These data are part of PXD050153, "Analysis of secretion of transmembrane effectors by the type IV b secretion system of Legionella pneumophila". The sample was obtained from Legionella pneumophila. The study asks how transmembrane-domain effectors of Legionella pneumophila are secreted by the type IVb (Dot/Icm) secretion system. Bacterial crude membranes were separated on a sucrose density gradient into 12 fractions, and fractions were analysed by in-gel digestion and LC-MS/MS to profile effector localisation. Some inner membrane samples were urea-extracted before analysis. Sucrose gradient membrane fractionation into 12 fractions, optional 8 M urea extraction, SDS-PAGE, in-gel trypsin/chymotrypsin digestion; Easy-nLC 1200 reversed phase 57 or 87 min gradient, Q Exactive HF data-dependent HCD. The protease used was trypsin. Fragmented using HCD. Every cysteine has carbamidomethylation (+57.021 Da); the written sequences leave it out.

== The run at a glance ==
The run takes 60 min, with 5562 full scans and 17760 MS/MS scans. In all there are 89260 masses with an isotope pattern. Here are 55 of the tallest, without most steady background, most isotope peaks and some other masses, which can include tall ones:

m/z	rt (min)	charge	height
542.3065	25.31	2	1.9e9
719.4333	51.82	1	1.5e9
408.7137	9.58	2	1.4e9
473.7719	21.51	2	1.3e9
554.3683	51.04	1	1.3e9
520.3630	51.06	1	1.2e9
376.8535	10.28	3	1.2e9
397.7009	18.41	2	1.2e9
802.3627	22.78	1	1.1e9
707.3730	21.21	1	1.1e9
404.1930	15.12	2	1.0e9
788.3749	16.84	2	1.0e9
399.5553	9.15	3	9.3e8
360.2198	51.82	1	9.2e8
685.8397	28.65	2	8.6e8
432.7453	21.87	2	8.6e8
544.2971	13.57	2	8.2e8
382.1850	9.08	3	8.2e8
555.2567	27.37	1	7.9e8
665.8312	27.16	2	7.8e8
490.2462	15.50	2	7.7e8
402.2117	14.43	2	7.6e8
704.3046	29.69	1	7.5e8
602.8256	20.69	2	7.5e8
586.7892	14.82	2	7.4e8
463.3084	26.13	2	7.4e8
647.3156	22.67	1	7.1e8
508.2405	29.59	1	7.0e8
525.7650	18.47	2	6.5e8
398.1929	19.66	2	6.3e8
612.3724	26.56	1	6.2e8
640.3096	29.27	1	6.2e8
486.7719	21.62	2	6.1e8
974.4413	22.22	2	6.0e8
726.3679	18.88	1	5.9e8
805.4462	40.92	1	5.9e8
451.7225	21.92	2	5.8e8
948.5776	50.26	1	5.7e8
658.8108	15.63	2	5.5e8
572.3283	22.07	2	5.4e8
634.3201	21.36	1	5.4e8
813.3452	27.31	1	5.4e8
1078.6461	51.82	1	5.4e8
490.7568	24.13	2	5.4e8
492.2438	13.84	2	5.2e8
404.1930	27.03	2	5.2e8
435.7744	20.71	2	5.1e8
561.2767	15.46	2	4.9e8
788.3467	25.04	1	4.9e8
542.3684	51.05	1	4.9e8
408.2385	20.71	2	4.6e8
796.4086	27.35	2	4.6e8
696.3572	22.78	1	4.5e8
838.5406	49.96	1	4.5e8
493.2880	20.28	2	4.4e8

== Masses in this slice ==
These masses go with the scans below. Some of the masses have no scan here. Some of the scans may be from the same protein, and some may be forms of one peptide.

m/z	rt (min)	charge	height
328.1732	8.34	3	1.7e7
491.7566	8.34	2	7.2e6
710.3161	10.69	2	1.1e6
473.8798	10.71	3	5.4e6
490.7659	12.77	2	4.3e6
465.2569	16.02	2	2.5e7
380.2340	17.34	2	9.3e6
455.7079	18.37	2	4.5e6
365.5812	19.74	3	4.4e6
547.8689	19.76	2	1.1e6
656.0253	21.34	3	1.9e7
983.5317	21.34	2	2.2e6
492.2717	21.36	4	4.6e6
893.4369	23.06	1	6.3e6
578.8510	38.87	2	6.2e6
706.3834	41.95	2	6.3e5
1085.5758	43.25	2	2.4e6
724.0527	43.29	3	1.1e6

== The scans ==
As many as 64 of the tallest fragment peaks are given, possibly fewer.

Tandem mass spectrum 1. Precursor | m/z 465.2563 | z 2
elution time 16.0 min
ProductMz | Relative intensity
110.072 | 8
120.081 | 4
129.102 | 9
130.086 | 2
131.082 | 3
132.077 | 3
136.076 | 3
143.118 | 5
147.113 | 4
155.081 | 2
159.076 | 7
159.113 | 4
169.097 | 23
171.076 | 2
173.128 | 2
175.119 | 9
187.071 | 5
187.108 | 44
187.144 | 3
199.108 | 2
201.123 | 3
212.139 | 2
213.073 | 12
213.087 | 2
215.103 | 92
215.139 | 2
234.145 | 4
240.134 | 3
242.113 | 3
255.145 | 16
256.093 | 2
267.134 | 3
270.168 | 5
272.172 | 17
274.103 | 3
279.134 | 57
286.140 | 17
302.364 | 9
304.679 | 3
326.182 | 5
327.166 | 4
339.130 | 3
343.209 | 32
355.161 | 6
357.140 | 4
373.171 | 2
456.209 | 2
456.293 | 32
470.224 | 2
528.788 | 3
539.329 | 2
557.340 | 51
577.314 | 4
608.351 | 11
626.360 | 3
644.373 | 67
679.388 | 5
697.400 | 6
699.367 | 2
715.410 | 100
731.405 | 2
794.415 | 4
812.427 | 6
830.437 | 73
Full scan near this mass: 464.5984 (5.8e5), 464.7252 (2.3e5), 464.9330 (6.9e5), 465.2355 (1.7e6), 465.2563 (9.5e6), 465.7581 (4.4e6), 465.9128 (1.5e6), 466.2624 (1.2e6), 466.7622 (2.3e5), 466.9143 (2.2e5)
Match: VDASTLAPR
Assignment confidence: firm
Fragment assignments: 131.082 (int(AS-CO)) | 159.076 (int(AS)) | 169.097 (int(AP)) | 175.119 (y1) | 187.071 (int(DA)) | 187.108 (a2) | 187.144 (int(TL-CO)) | 215.103 (b2) | 215.139 (int(TL)) | 255.145 (y2-NH3) | 256.093 (int(DAS-H2O)) | 270.168 (y5-H2O++) | 272.172 (y2) | 274.103 (int(DAS)) | 286.140 (b3) | 326.182 (y3-NH3) | 343.209 (y3) | 355.161 (b4-H2O) | 373.171 (b4) | 456.209 (b5-H2O) | 456.293 (y4) | 539.329 (y5-H2O) | 557.340 (y5) | 626.360 (y6-H2O) | 644.373 (y6) | 697.400 (y7-H2O) | 715.410 (y7) | 812.427 (y8-H2O) | 830.437 (y8)

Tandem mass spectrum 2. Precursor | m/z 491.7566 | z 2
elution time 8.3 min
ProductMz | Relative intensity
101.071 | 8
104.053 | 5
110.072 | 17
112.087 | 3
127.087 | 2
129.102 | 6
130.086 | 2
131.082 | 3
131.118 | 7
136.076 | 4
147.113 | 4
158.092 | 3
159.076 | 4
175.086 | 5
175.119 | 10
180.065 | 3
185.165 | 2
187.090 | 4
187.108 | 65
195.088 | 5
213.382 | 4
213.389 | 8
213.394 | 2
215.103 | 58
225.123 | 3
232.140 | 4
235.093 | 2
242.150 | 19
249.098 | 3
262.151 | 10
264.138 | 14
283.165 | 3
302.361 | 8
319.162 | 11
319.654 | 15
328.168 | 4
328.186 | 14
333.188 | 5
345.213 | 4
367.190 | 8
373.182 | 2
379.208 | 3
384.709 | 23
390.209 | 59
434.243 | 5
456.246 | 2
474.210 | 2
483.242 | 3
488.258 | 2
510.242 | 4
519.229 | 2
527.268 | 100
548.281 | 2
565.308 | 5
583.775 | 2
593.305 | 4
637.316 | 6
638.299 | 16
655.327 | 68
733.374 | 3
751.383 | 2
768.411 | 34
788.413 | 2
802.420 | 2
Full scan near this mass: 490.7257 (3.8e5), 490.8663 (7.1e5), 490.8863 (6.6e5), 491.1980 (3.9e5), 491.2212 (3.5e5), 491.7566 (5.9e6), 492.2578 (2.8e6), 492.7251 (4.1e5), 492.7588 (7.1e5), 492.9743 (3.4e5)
Match: DVIQHGTGR
Assignment confidence: firm
Fragment assignments: 101.071 (immonium Q) | 110.072 (immonium H) | 112.087 (immonium R-NH3) | 131.082 (int(GT-CO)) | 158.092 (y1-NH3) | 159.076 (int(GT)) | 175.119 (y1) | 187.108 (a2) | 195.088 (int(HG)) | 215.103 (b2) | 232.140 (y2) | 242.150 (int(IQ)) | 264.138 (y5++) | 319.162 (y6-H2O++) | 319.654 (y6-NH3++) | 328.168 (y6++) | 328.186 (b3) | 333.188 (y3) | 373.182 (y4-NH3) | 379.208 (int(IQH)) | 384.709 (y7++) | 390.209 (y4) | 434.243 (y8++) | 456.246 (b4) | 483.242 (precursor-NH3++) | 510.242 (y5-NH3) | 527.268 (y5) | 565.308 (a5) | 593.305 (b5) | 637.316 (y6-H2O) | 638.299 (y6-NH3) | 655.327 (y6) | 768.411 (y7)

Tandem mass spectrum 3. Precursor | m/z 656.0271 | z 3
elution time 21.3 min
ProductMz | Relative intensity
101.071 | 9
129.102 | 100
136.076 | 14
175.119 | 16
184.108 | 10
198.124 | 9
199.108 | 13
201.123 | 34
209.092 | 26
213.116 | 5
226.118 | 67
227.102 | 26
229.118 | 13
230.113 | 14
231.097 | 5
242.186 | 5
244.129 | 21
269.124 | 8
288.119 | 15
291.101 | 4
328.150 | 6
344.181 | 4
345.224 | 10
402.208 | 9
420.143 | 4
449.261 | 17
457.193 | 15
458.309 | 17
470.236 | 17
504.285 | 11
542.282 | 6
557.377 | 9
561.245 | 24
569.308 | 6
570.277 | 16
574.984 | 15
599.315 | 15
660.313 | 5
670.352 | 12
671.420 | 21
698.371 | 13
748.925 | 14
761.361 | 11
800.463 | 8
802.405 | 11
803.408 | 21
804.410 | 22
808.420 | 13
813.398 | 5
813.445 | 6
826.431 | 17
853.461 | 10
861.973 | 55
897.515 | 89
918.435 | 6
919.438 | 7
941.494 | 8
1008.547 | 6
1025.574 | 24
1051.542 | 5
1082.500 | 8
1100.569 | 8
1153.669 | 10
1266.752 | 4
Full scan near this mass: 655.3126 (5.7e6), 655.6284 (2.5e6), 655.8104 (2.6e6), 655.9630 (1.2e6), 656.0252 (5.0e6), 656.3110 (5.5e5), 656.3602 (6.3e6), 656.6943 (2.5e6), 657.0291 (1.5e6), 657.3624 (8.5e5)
Match: DKPETELKQPENVIAVR
Assignment confidence: firm
Fragment assignments: 101.071 (immonium Q) | 175.119 (y1) | 226.118 (b2-H2O) | 227.102 (b2-NH3) | 231.097 (int(ET)) | 242.186 (int(LK)) | 244.129 (b2) | 328.150 (int(PET)) | 344.181 (int(TEL)) | 345.224 (y3) | 449.261 (y8++) | 457.193 (int(PETE)) | 458.309 (y4) | 504.285 (y9-H2O++) | 557.377 (y5) | 570.277 (int(PETEL)) | 574.984 (y15+++) | 671.420 (y6) | 698.371 (int(PETELK)) | 748.925 (y13++) | 800.463 (y7) | 813.398 (b7) | 813.445 (y14++) | 853.461 (y15-NH3++) | 861.973 (y15++) | 897.515 (y8) | 941.494 (b8) | 1008.547 (y9-NH3) | 1025.574 (y9) | 1051.542 (b9-H2O) | 1153.669 (y10) | 1266.752 (y11)

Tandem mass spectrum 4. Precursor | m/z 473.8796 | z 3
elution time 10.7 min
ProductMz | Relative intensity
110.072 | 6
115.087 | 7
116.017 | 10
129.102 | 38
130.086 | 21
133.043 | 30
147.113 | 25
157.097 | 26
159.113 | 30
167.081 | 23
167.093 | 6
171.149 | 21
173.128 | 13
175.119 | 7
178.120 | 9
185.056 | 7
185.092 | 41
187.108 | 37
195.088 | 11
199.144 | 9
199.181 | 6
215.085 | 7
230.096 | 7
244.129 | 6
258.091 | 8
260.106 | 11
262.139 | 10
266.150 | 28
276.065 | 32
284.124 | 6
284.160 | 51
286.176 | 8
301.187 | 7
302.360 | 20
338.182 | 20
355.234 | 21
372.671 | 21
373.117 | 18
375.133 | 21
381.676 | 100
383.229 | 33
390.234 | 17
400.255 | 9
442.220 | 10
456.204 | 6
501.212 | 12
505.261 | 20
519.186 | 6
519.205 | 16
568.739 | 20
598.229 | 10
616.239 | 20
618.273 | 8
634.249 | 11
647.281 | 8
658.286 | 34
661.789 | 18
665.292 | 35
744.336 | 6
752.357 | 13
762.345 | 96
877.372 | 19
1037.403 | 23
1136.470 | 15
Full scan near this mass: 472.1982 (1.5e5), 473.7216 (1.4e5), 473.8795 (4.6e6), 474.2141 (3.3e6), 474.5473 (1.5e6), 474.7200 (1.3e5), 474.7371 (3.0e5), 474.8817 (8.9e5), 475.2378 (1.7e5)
Match: PSVVCDPCDKDK
Assignment confidence: firm
Fragment assignments: 129.102 (y1-H2O) | 130.086 (y1-NH3) | 133.043 (immonium C(cam)) | 147.113 (y1) | 157.097 (a2) | 167.081 (b2-H2O) | 171.149 (int(VV-CO)) | 185.092 (b2) | 187.108 (y3-NH3++) | 199.144 (int(VV)) | 230.096 (int(PC-CO)) | 244.129 (y2-H2O) | 258.091 (int(PC)) | 260.106 (int(VC)) | 262.139 (y2) | 266.150 (b3-H2O) | 276.065 (int(CD)) | 284.160 (b3) | 286.176 (int(SVV)) | 355.234 (a4) | 372.671 (y6-H2O++) | 373.117 (int(CDP)) | 375.133 (int(VCD)) | 381.676 (y6++) | 383.229 (b4) | 390.234 (y3) | 501.212 (int(PCDK)) | 505.261 (y4) | 519.186 (int(CDKD)) | 519.205 (y8++) | 568.739 (y9++) | 616.239 (int(PCDKD)) | 618.273 (y10++) | 647.281 (y5-H2O) | 658.286 (b6) | 661.789 (y11++) | 665.292 (y5) | 744.336 (y6-H2O) | 762.345 (y6) | 877.372 (y7) | 1037.403 (y8) | 1136.470 (y9)

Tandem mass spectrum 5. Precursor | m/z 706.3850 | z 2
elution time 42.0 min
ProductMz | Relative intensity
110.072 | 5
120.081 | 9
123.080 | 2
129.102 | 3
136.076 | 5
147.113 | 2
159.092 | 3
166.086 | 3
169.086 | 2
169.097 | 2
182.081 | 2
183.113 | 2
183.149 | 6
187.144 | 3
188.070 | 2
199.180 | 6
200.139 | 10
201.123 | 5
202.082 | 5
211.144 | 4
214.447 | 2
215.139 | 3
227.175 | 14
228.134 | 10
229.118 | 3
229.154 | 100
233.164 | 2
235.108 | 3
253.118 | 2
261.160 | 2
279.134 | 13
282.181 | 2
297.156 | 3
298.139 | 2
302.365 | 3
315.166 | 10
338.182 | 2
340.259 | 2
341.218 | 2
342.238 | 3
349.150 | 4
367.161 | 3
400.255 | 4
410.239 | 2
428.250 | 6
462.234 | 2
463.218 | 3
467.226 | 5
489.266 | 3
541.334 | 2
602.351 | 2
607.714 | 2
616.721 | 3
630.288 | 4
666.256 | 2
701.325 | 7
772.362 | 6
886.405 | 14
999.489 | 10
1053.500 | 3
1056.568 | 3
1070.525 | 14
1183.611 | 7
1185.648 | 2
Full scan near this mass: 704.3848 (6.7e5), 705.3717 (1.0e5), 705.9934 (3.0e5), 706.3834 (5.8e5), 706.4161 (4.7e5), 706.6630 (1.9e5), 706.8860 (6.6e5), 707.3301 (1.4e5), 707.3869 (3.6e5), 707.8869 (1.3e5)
Match: SLHEYAANLALPL
Assignment confidence: firm
Fragment assignments: 110.072 (immonium H) | 136.076 (immonium Y) | 183.113 (b2-H2O) | 200.139 (int(NL-CO)) | 201.123 (b2) | 211.144 (y2-H2O) | 228.134 (int(NL)) | 229.154 (y2) | 235.108 (int(YA)) | 282.181 (int(ALP)) | 338.182 (b3) | 342.238 (y3) | 467.226 (b4) | 630.288 (b5) | 701.325 (b6) | 772.362 (b7) | 886.405 (b8) | 999.489 (b9) | 1053.500 (b10-NH3) | 1056.568 (y10-H2O) | 1070.525 (b10) | 1183.611 (b11)

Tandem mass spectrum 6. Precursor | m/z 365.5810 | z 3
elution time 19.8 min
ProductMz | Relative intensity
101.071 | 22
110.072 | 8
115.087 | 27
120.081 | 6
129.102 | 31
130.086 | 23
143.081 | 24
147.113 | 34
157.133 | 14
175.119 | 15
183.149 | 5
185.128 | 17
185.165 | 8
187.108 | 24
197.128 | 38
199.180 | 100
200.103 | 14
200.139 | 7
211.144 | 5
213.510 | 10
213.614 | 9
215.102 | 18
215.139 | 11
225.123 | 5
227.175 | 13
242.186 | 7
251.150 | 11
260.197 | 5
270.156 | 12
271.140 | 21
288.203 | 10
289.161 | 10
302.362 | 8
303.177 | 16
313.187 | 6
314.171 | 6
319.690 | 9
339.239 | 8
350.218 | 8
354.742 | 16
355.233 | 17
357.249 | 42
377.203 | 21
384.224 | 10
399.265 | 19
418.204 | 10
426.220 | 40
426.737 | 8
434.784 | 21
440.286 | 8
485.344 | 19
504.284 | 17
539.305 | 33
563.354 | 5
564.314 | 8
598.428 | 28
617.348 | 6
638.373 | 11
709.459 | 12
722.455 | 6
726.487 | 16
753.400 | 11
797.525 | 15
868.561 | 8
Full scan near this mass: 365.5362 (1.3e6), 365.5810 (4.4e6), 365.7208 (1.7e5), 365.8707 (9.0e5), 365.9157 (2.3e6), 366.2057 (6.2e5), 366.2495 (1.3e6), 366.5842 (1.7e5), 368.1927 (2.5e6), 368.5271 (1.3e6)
Match: LIAAQIKPIK
Assignment confidence: firm
Fragment assignments: 101.071 (immonium Q) | 129.102 (y1-H2O) | 130.086 (y1-NH3) | 147.113 (y1) | 199.180 (a2) | 227.175 (b2) | 242.186 (y2-H2O) | 260.197 (y2) | 271.140 (int(AAQ)) | 313.187 (int(AQI)) | 339.239 (y3-H2O) | 355.233 (y6-NH3++) | 357.249 (y3) | 384.224 (int(IAAQ)) | 399.265 (y7++) | 434.784 (y8++) | 485.344 (y4) | 598.428 (y5) | 709.459 (y6-NH3) | 726.487 (y6) | 797.525 (y7) | 868.561 (y8)
Probable second peptide in the scan: ELVDVIHNR/3 at m/z 365.54, with 175.119 (y1) | 289.161 (y2) | 426.220 (y3) | 539.305 (y4) | 638.373 (y5) | 753.400 (y6)

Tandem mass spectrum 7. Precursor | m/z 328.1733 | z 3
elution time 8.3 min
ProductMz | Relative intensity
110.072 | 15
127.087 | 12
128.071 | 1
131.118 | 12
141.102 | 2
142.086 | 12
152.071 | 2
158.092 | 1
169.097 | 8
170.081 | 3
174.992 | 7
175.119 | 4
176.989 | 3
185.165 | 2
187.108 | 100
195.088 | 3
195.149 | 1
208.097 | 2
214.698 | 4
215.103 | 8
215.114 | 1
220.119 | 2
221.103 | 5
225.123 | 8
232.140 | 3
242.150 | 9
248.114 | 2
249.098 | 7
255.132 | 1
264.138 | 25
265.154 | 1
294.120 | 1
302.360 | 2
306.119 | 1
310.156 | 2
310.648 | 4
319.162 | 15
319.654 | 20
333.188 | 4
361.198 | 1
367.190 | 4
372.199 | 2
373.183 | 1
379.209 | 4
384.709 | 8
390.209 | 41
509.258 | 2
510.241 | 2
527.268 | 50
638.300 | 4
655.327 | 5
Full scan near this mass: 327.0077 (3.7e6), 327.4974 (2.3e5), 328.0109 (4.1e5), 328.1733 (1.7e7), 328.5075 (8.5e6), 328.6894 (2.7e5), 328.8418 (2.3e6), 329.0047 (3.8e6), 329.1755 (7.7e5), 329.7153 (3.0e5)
Same neutral mass as scan 2, in a different charge state and at about the same time. The peaks in common include that scan's y1, y2, y3, y4, y5, y5++, y6 and y7++.
Match: DVIQHGTGR
Assignment confidence: firm
Fragment assignments: 110.072 (immonium H) | 158.092 (y1-NH3) | 175.119 (y1) | 187.108 (a2) | 195.088 (int(HG)) | 215.103 (b2) | 215.114 (y2-NH3) | 232.140 (y2) | 242.150 (int(IQ)) | 255.132 (y5-H2O++) | 264.138 (y5++) | 319.162 (y6-H2O++) | 319.654 (y6-NH3++) | 333.188 (y3) | 372.199 (y4-H2O) | 373.183 (y4-NH3) | 379.209 (int(IQH)) | 384.709 (y7++) | 390.209 (y4) | 509.258 (y5-H2O) | 510.241 (y5-NH3) | 527.268 (y5) | 638.300 (y6-NH3) | 655.327 (y6)

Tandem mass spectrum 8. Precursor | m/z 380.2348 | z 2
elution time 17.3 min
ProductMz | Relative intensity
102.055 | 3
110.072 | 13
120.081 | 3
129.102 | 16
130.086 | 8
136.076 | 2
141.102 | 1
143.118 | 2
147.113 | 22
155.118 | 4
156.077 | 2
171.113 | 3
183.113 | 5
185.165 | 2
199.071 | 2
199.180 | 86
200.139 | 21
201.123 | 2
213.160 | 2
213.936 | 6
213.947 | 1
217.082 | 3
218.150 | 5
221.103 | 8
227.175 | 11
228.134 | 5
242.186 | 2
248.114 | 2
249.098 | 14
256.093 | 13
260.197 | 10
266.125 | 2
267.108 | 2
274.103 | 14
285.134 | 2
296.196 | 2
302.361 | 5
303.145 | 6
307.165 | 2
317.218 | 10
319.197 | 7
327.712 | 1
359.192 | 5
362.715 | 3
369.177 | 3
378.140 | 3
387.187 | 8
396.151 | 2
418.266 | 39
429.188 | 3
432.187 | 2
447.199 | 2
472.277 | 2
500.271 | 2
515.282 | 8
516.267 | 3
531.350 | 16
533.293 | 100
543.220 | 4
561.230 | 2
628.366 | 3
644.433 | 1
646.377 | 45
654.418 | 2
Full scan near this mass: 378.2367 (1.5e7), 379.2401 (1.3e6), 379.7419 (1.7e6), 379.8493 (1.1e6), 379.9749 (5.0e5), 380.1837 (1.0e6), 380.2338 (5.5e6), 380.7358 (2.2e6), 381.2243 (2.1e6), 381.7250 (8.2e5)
Match: LIDTGLK
Assignment confidence: good
Fragment assignments: 129.102 (y1-H2O) | 130.086 (y1-NH3) | 143.118 (int(GL-CO)) | 147.113 (y1) | 171.113 (int(GL)) | 199.071 (int(DT-H2O)) | 199.180 (a2) | 201.123 (y4-NH3++) | 217.082 (int(DT)) | 227.175 (b2) | 242.186 (y2-H2O) | 256.093 (int(DTG-H2O)) | 260.197 (y2) | 274.103 (int(DTG)) | 317.218 (y3) | 387.187 (int(IDTG)) | 418.266 (y4) | 472.277 (a5) | 500.271 (b5) | 515.282 (y5-H2O) | 516.267 (y5-NH3) | 533.293 (y5) | 628.366 (y6-H2O) | 646.377 (y6)

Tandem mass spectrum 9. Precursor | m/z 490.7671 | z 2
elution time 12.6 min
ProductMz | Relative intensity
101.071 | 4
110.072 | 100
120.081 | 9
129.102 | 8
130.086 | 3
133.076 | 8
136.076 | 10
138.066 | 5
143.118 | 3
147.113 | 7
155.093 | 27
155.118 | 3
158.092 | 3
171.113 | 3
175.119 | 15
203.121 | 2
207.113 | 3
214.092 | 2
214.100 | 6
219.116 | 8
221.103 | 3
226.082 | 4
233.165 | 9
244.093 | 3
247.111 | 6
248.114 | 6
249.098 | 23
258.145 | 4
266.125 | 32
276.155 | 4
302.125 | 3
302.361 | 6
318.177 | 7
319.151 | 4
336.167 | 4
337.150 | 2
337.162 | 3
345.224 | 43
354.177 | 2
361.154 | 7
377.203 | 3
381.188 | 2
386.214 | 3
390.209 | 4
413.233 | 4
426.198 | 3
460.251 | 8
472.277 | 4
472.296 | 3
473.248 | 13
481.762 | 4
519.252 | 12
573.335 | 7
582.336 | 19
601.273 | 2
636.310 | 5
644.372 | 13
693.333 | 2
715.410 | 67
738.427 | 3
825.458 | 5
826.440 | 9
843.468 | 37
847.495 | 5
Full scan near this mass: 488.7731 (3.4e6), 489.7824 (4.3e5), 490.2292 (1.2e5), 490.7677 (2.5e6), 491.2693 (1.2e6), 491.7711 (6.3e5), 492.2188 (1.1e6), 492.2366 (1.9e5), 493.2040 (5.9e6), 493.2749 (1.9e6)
Match: HQAAIDGLR
Assignment confidence: firm
Fragment assignments: 101.071 (immonium Q) | 110.072 (immonium H) | 143.118 (int(GL-CO)) | 158.092 (y1-NH3) | 171.113 (int(GL)) | 175.119 (y1) | 248.114 (b2-H2O) | 249.098 (b2-NH3) | 266.125 (b2) | 319.151 (b3-H2O) | 337.162 (b3) | 345.224 (y3) | 413.233 (y8-H2O++) | 460.251 (y4) | 481.762 (precursor-H2O++) | 573.335 (y5) | 636.310 (b6) | 644.372 (y6) | 693.333 (b7) | 715.410 (y7) | 825.458 (y8-H2O) | 826.440 (y8-NH3) | 843.468 (y8)

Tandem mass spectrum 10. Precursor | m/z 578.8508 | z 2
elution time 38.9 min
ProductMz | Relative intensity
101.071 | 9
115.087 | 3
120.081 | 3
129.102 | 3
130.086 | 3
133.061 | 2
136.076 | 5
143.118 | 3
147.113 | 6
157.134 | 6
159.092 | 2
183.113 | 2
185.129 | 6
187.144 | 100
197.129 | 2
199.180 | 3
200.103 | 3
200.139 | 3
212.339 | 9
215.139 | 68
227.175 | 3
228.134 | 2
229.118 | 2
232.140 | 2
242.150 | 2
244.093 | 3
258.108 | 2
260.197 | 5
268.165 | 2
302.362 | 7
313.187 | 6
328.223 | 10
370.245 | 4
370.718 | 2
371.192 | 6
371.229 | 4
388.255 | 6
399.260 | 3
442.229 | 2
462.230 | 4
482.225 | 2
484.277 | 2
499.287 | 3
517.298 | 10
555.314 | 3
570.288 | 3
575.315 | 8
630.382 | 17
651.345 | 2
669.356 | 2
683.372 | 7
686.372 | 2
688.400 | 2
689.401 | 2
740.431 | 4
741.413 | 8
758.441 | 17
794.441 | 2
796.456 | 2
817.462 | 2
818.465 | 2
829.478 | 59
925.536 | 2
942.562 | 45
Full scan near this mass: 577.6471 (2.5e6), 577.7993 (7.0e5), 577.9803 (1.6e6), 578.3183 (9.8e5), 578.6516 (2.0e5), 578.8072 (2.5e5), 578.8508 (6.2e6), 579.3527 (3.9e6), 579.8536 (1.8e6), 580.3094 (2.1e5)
Match: TLIAQLEQLK
Assignment confidence: firm
Fragment assignments: 101.071 (immonium Q) | 129.102 (y1-H2O) | 130.086 (y1-NH3) | 147.113 (y1) | 157.134 (int(IA-CO)) | 185.129 (int(IA)) | 187.144 (a2) | 197.129 (b2-H2O) | 199.180 (int(LI-CO)) | 200.103 (int(AQ)) | 215.139 (b2) | 227.175 (int(LI)) | 242.150 (int(QL)) | 258.108 (int(EQ)) | 260.197 (y2) | 313.187 (int(IAQ)) | 328.223 (b3) | 370.245 (y3-H2O) | 370.718 (y6-H2O++) | 371.192 (int(QLE)) | 371.229 (y3-NH3) | 388.255 (y3) | 399.260 (b4) | 442.229 (int(AQLE)) | 484.277 (int(LEQL)) | 499.287 (y4-H2O) | 517.298 (y4) | 630.382 (y5) | 740.431 (y6-H2O) | 741.413 (y6-NH3) | 758.441 (y6) | 829.478 (y7) | 925.536 (y8-NH3) | 942.562 (y8)

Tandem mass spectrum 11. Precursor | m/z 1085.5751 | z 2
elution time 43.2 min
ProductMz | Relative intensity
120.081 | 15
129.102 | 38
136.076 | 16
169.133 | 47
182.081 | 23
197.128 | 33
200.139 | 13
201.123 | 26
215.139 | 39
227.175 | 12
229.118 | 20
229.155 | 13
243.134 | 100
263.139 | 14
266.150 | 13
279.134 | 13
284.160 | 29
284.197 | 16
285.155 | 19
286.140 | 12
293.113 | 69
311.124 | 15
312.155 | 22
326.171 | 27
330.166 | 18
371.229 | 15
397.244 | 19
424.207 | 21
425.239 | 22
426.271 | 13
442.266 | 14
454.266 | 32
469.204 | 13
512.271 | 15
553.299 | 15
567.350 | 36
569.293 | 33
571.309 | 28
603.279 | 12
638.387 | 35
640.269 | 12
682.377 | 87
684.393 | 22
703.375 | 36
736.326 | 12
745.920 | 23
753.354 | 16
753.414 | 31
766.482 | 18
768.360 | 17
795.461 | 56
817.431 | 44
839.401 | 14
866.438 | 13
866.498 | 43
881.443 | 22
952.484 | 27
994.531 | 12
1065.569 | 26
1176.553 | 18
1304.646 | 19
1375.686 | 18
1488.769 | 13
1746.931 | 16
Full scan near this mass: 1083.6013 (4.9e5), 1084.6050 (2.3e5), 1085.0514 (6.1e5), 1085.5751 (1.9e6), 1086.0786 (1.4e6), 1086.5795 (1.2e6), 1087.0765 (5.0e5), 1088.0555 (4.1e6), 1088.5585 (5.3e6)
Match: IDPVSGLLAKPNQENGIIEY
Assignment confidence: firm
Fragment assignments: 136.076 (immonium Y) | 182.081 (y1) | 201.123 (a2) | 229.118 (b2) | 266.150 (int(PVS-H2O)) | 284.160 (int(PVS)) | 284.197 (int(GLL)) | 285.155 (int(NGI)) | 293.113 (y2-H2O) | 311.124 (y2) | 312.155 (int(DPV)) | 326.171 (b3) | 371.229 (int(SGLL)) | 397.244 (a4) | 424.207 (y3) | 425.239 (b4) | 454.266 (int(PVSGL)) | 469.204 (int(PNQE)) | 512.271 (b5) | 567.350 (int(PVSGLL)) | 569.293 (b6) | 640.269 (int(PNQENG)) | 682.377 (b7) | 795.461 (b8) | 817.431 (b16++) | 866.498 (b9) | 1176.553 (y10) | 1304.646 (y11) | 1375.686 (y12) | 1488.769 (y13) | 1746.931 (b17)

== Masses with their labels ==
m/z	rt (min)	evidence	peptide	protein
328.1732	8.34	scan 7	DVIQHGTGR	Penicillin-binding protein 1A (A0AAN5T091)
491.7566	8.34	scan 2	DVIQHGTGR	Penicillin-binding protein 1A (A0AAN5T091)
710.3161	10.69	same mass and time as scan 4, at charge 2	PSVVCDPCDKDK	Penicillin-binding protein 1A (A0AAN5T091)
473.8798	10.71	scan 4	PSVVCDPCDKDK	Penicillin-binding protein 1A (A0AAN5T091)
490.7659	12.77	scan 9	HQAAIDGLR	TolC family protein (A0AAP3HG09)
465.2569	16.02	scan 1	VDASTLAPR	Penicillin-binding protein 1A (A0AAN5T091)
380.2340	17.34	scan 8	LIDTGLK	TolC family protein (A0AAP3HG09)
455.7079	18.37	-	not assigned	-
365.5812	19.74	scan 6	LIAAQIKPIK	TolC family protein (A0AAP3HG09)
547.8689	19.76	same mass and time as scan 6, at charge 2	LIAAQIKPIK	TolC family protein (A0AAP3HG09)
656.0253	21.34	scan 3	DKPETELKQPENVIAVR	Penicillin-binding protein 1A (A0AAN5T091)
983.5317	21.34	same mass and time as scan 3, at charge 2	DKPETELKQPENVIAVR	Penicillin-binding protein 1A (A0AAN5T091)
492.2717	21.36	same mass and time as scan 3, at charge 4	DKPETELKQPENVIAVR	Penicillin-binding protein 1A (A0AAN5T091)
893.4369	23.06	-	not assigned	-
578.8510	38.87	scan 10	TLIAQLEQLK	TolC family protein (A0AAP3HG09)
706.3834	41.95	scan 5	SLHEYAANLALPL	Penicillin-binding protein 1A (A0AAN5T091)
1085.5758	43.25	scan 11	IDPVSGLLAKPNQENGIIEY	Penicillin-binding protein 1A (A0AAN5T091)
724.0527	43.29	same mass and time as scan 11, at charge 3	IDPVSGLLAKPNQENGIIEY	Penicillin-binding protein 1A (A0AAN5T091)

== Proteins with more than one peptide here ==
- Scans 1, 2, 3, 4, 5, 7 and 11: 6 peptides of Penicillin-binding protein 1A (JBJ86_05290, A0AAN5T091). These scans cover residues 611-631, 647-655, 700-712 and 723-759 of its 794 residues.
- Scans 6, 8, 9 and 10: 4 peptides of TolC family protein (O6C86_13570, A0AAP3HG09). These scans cover residues 68-74, 150-158, 171-180 and 219-228 of its 450 residues.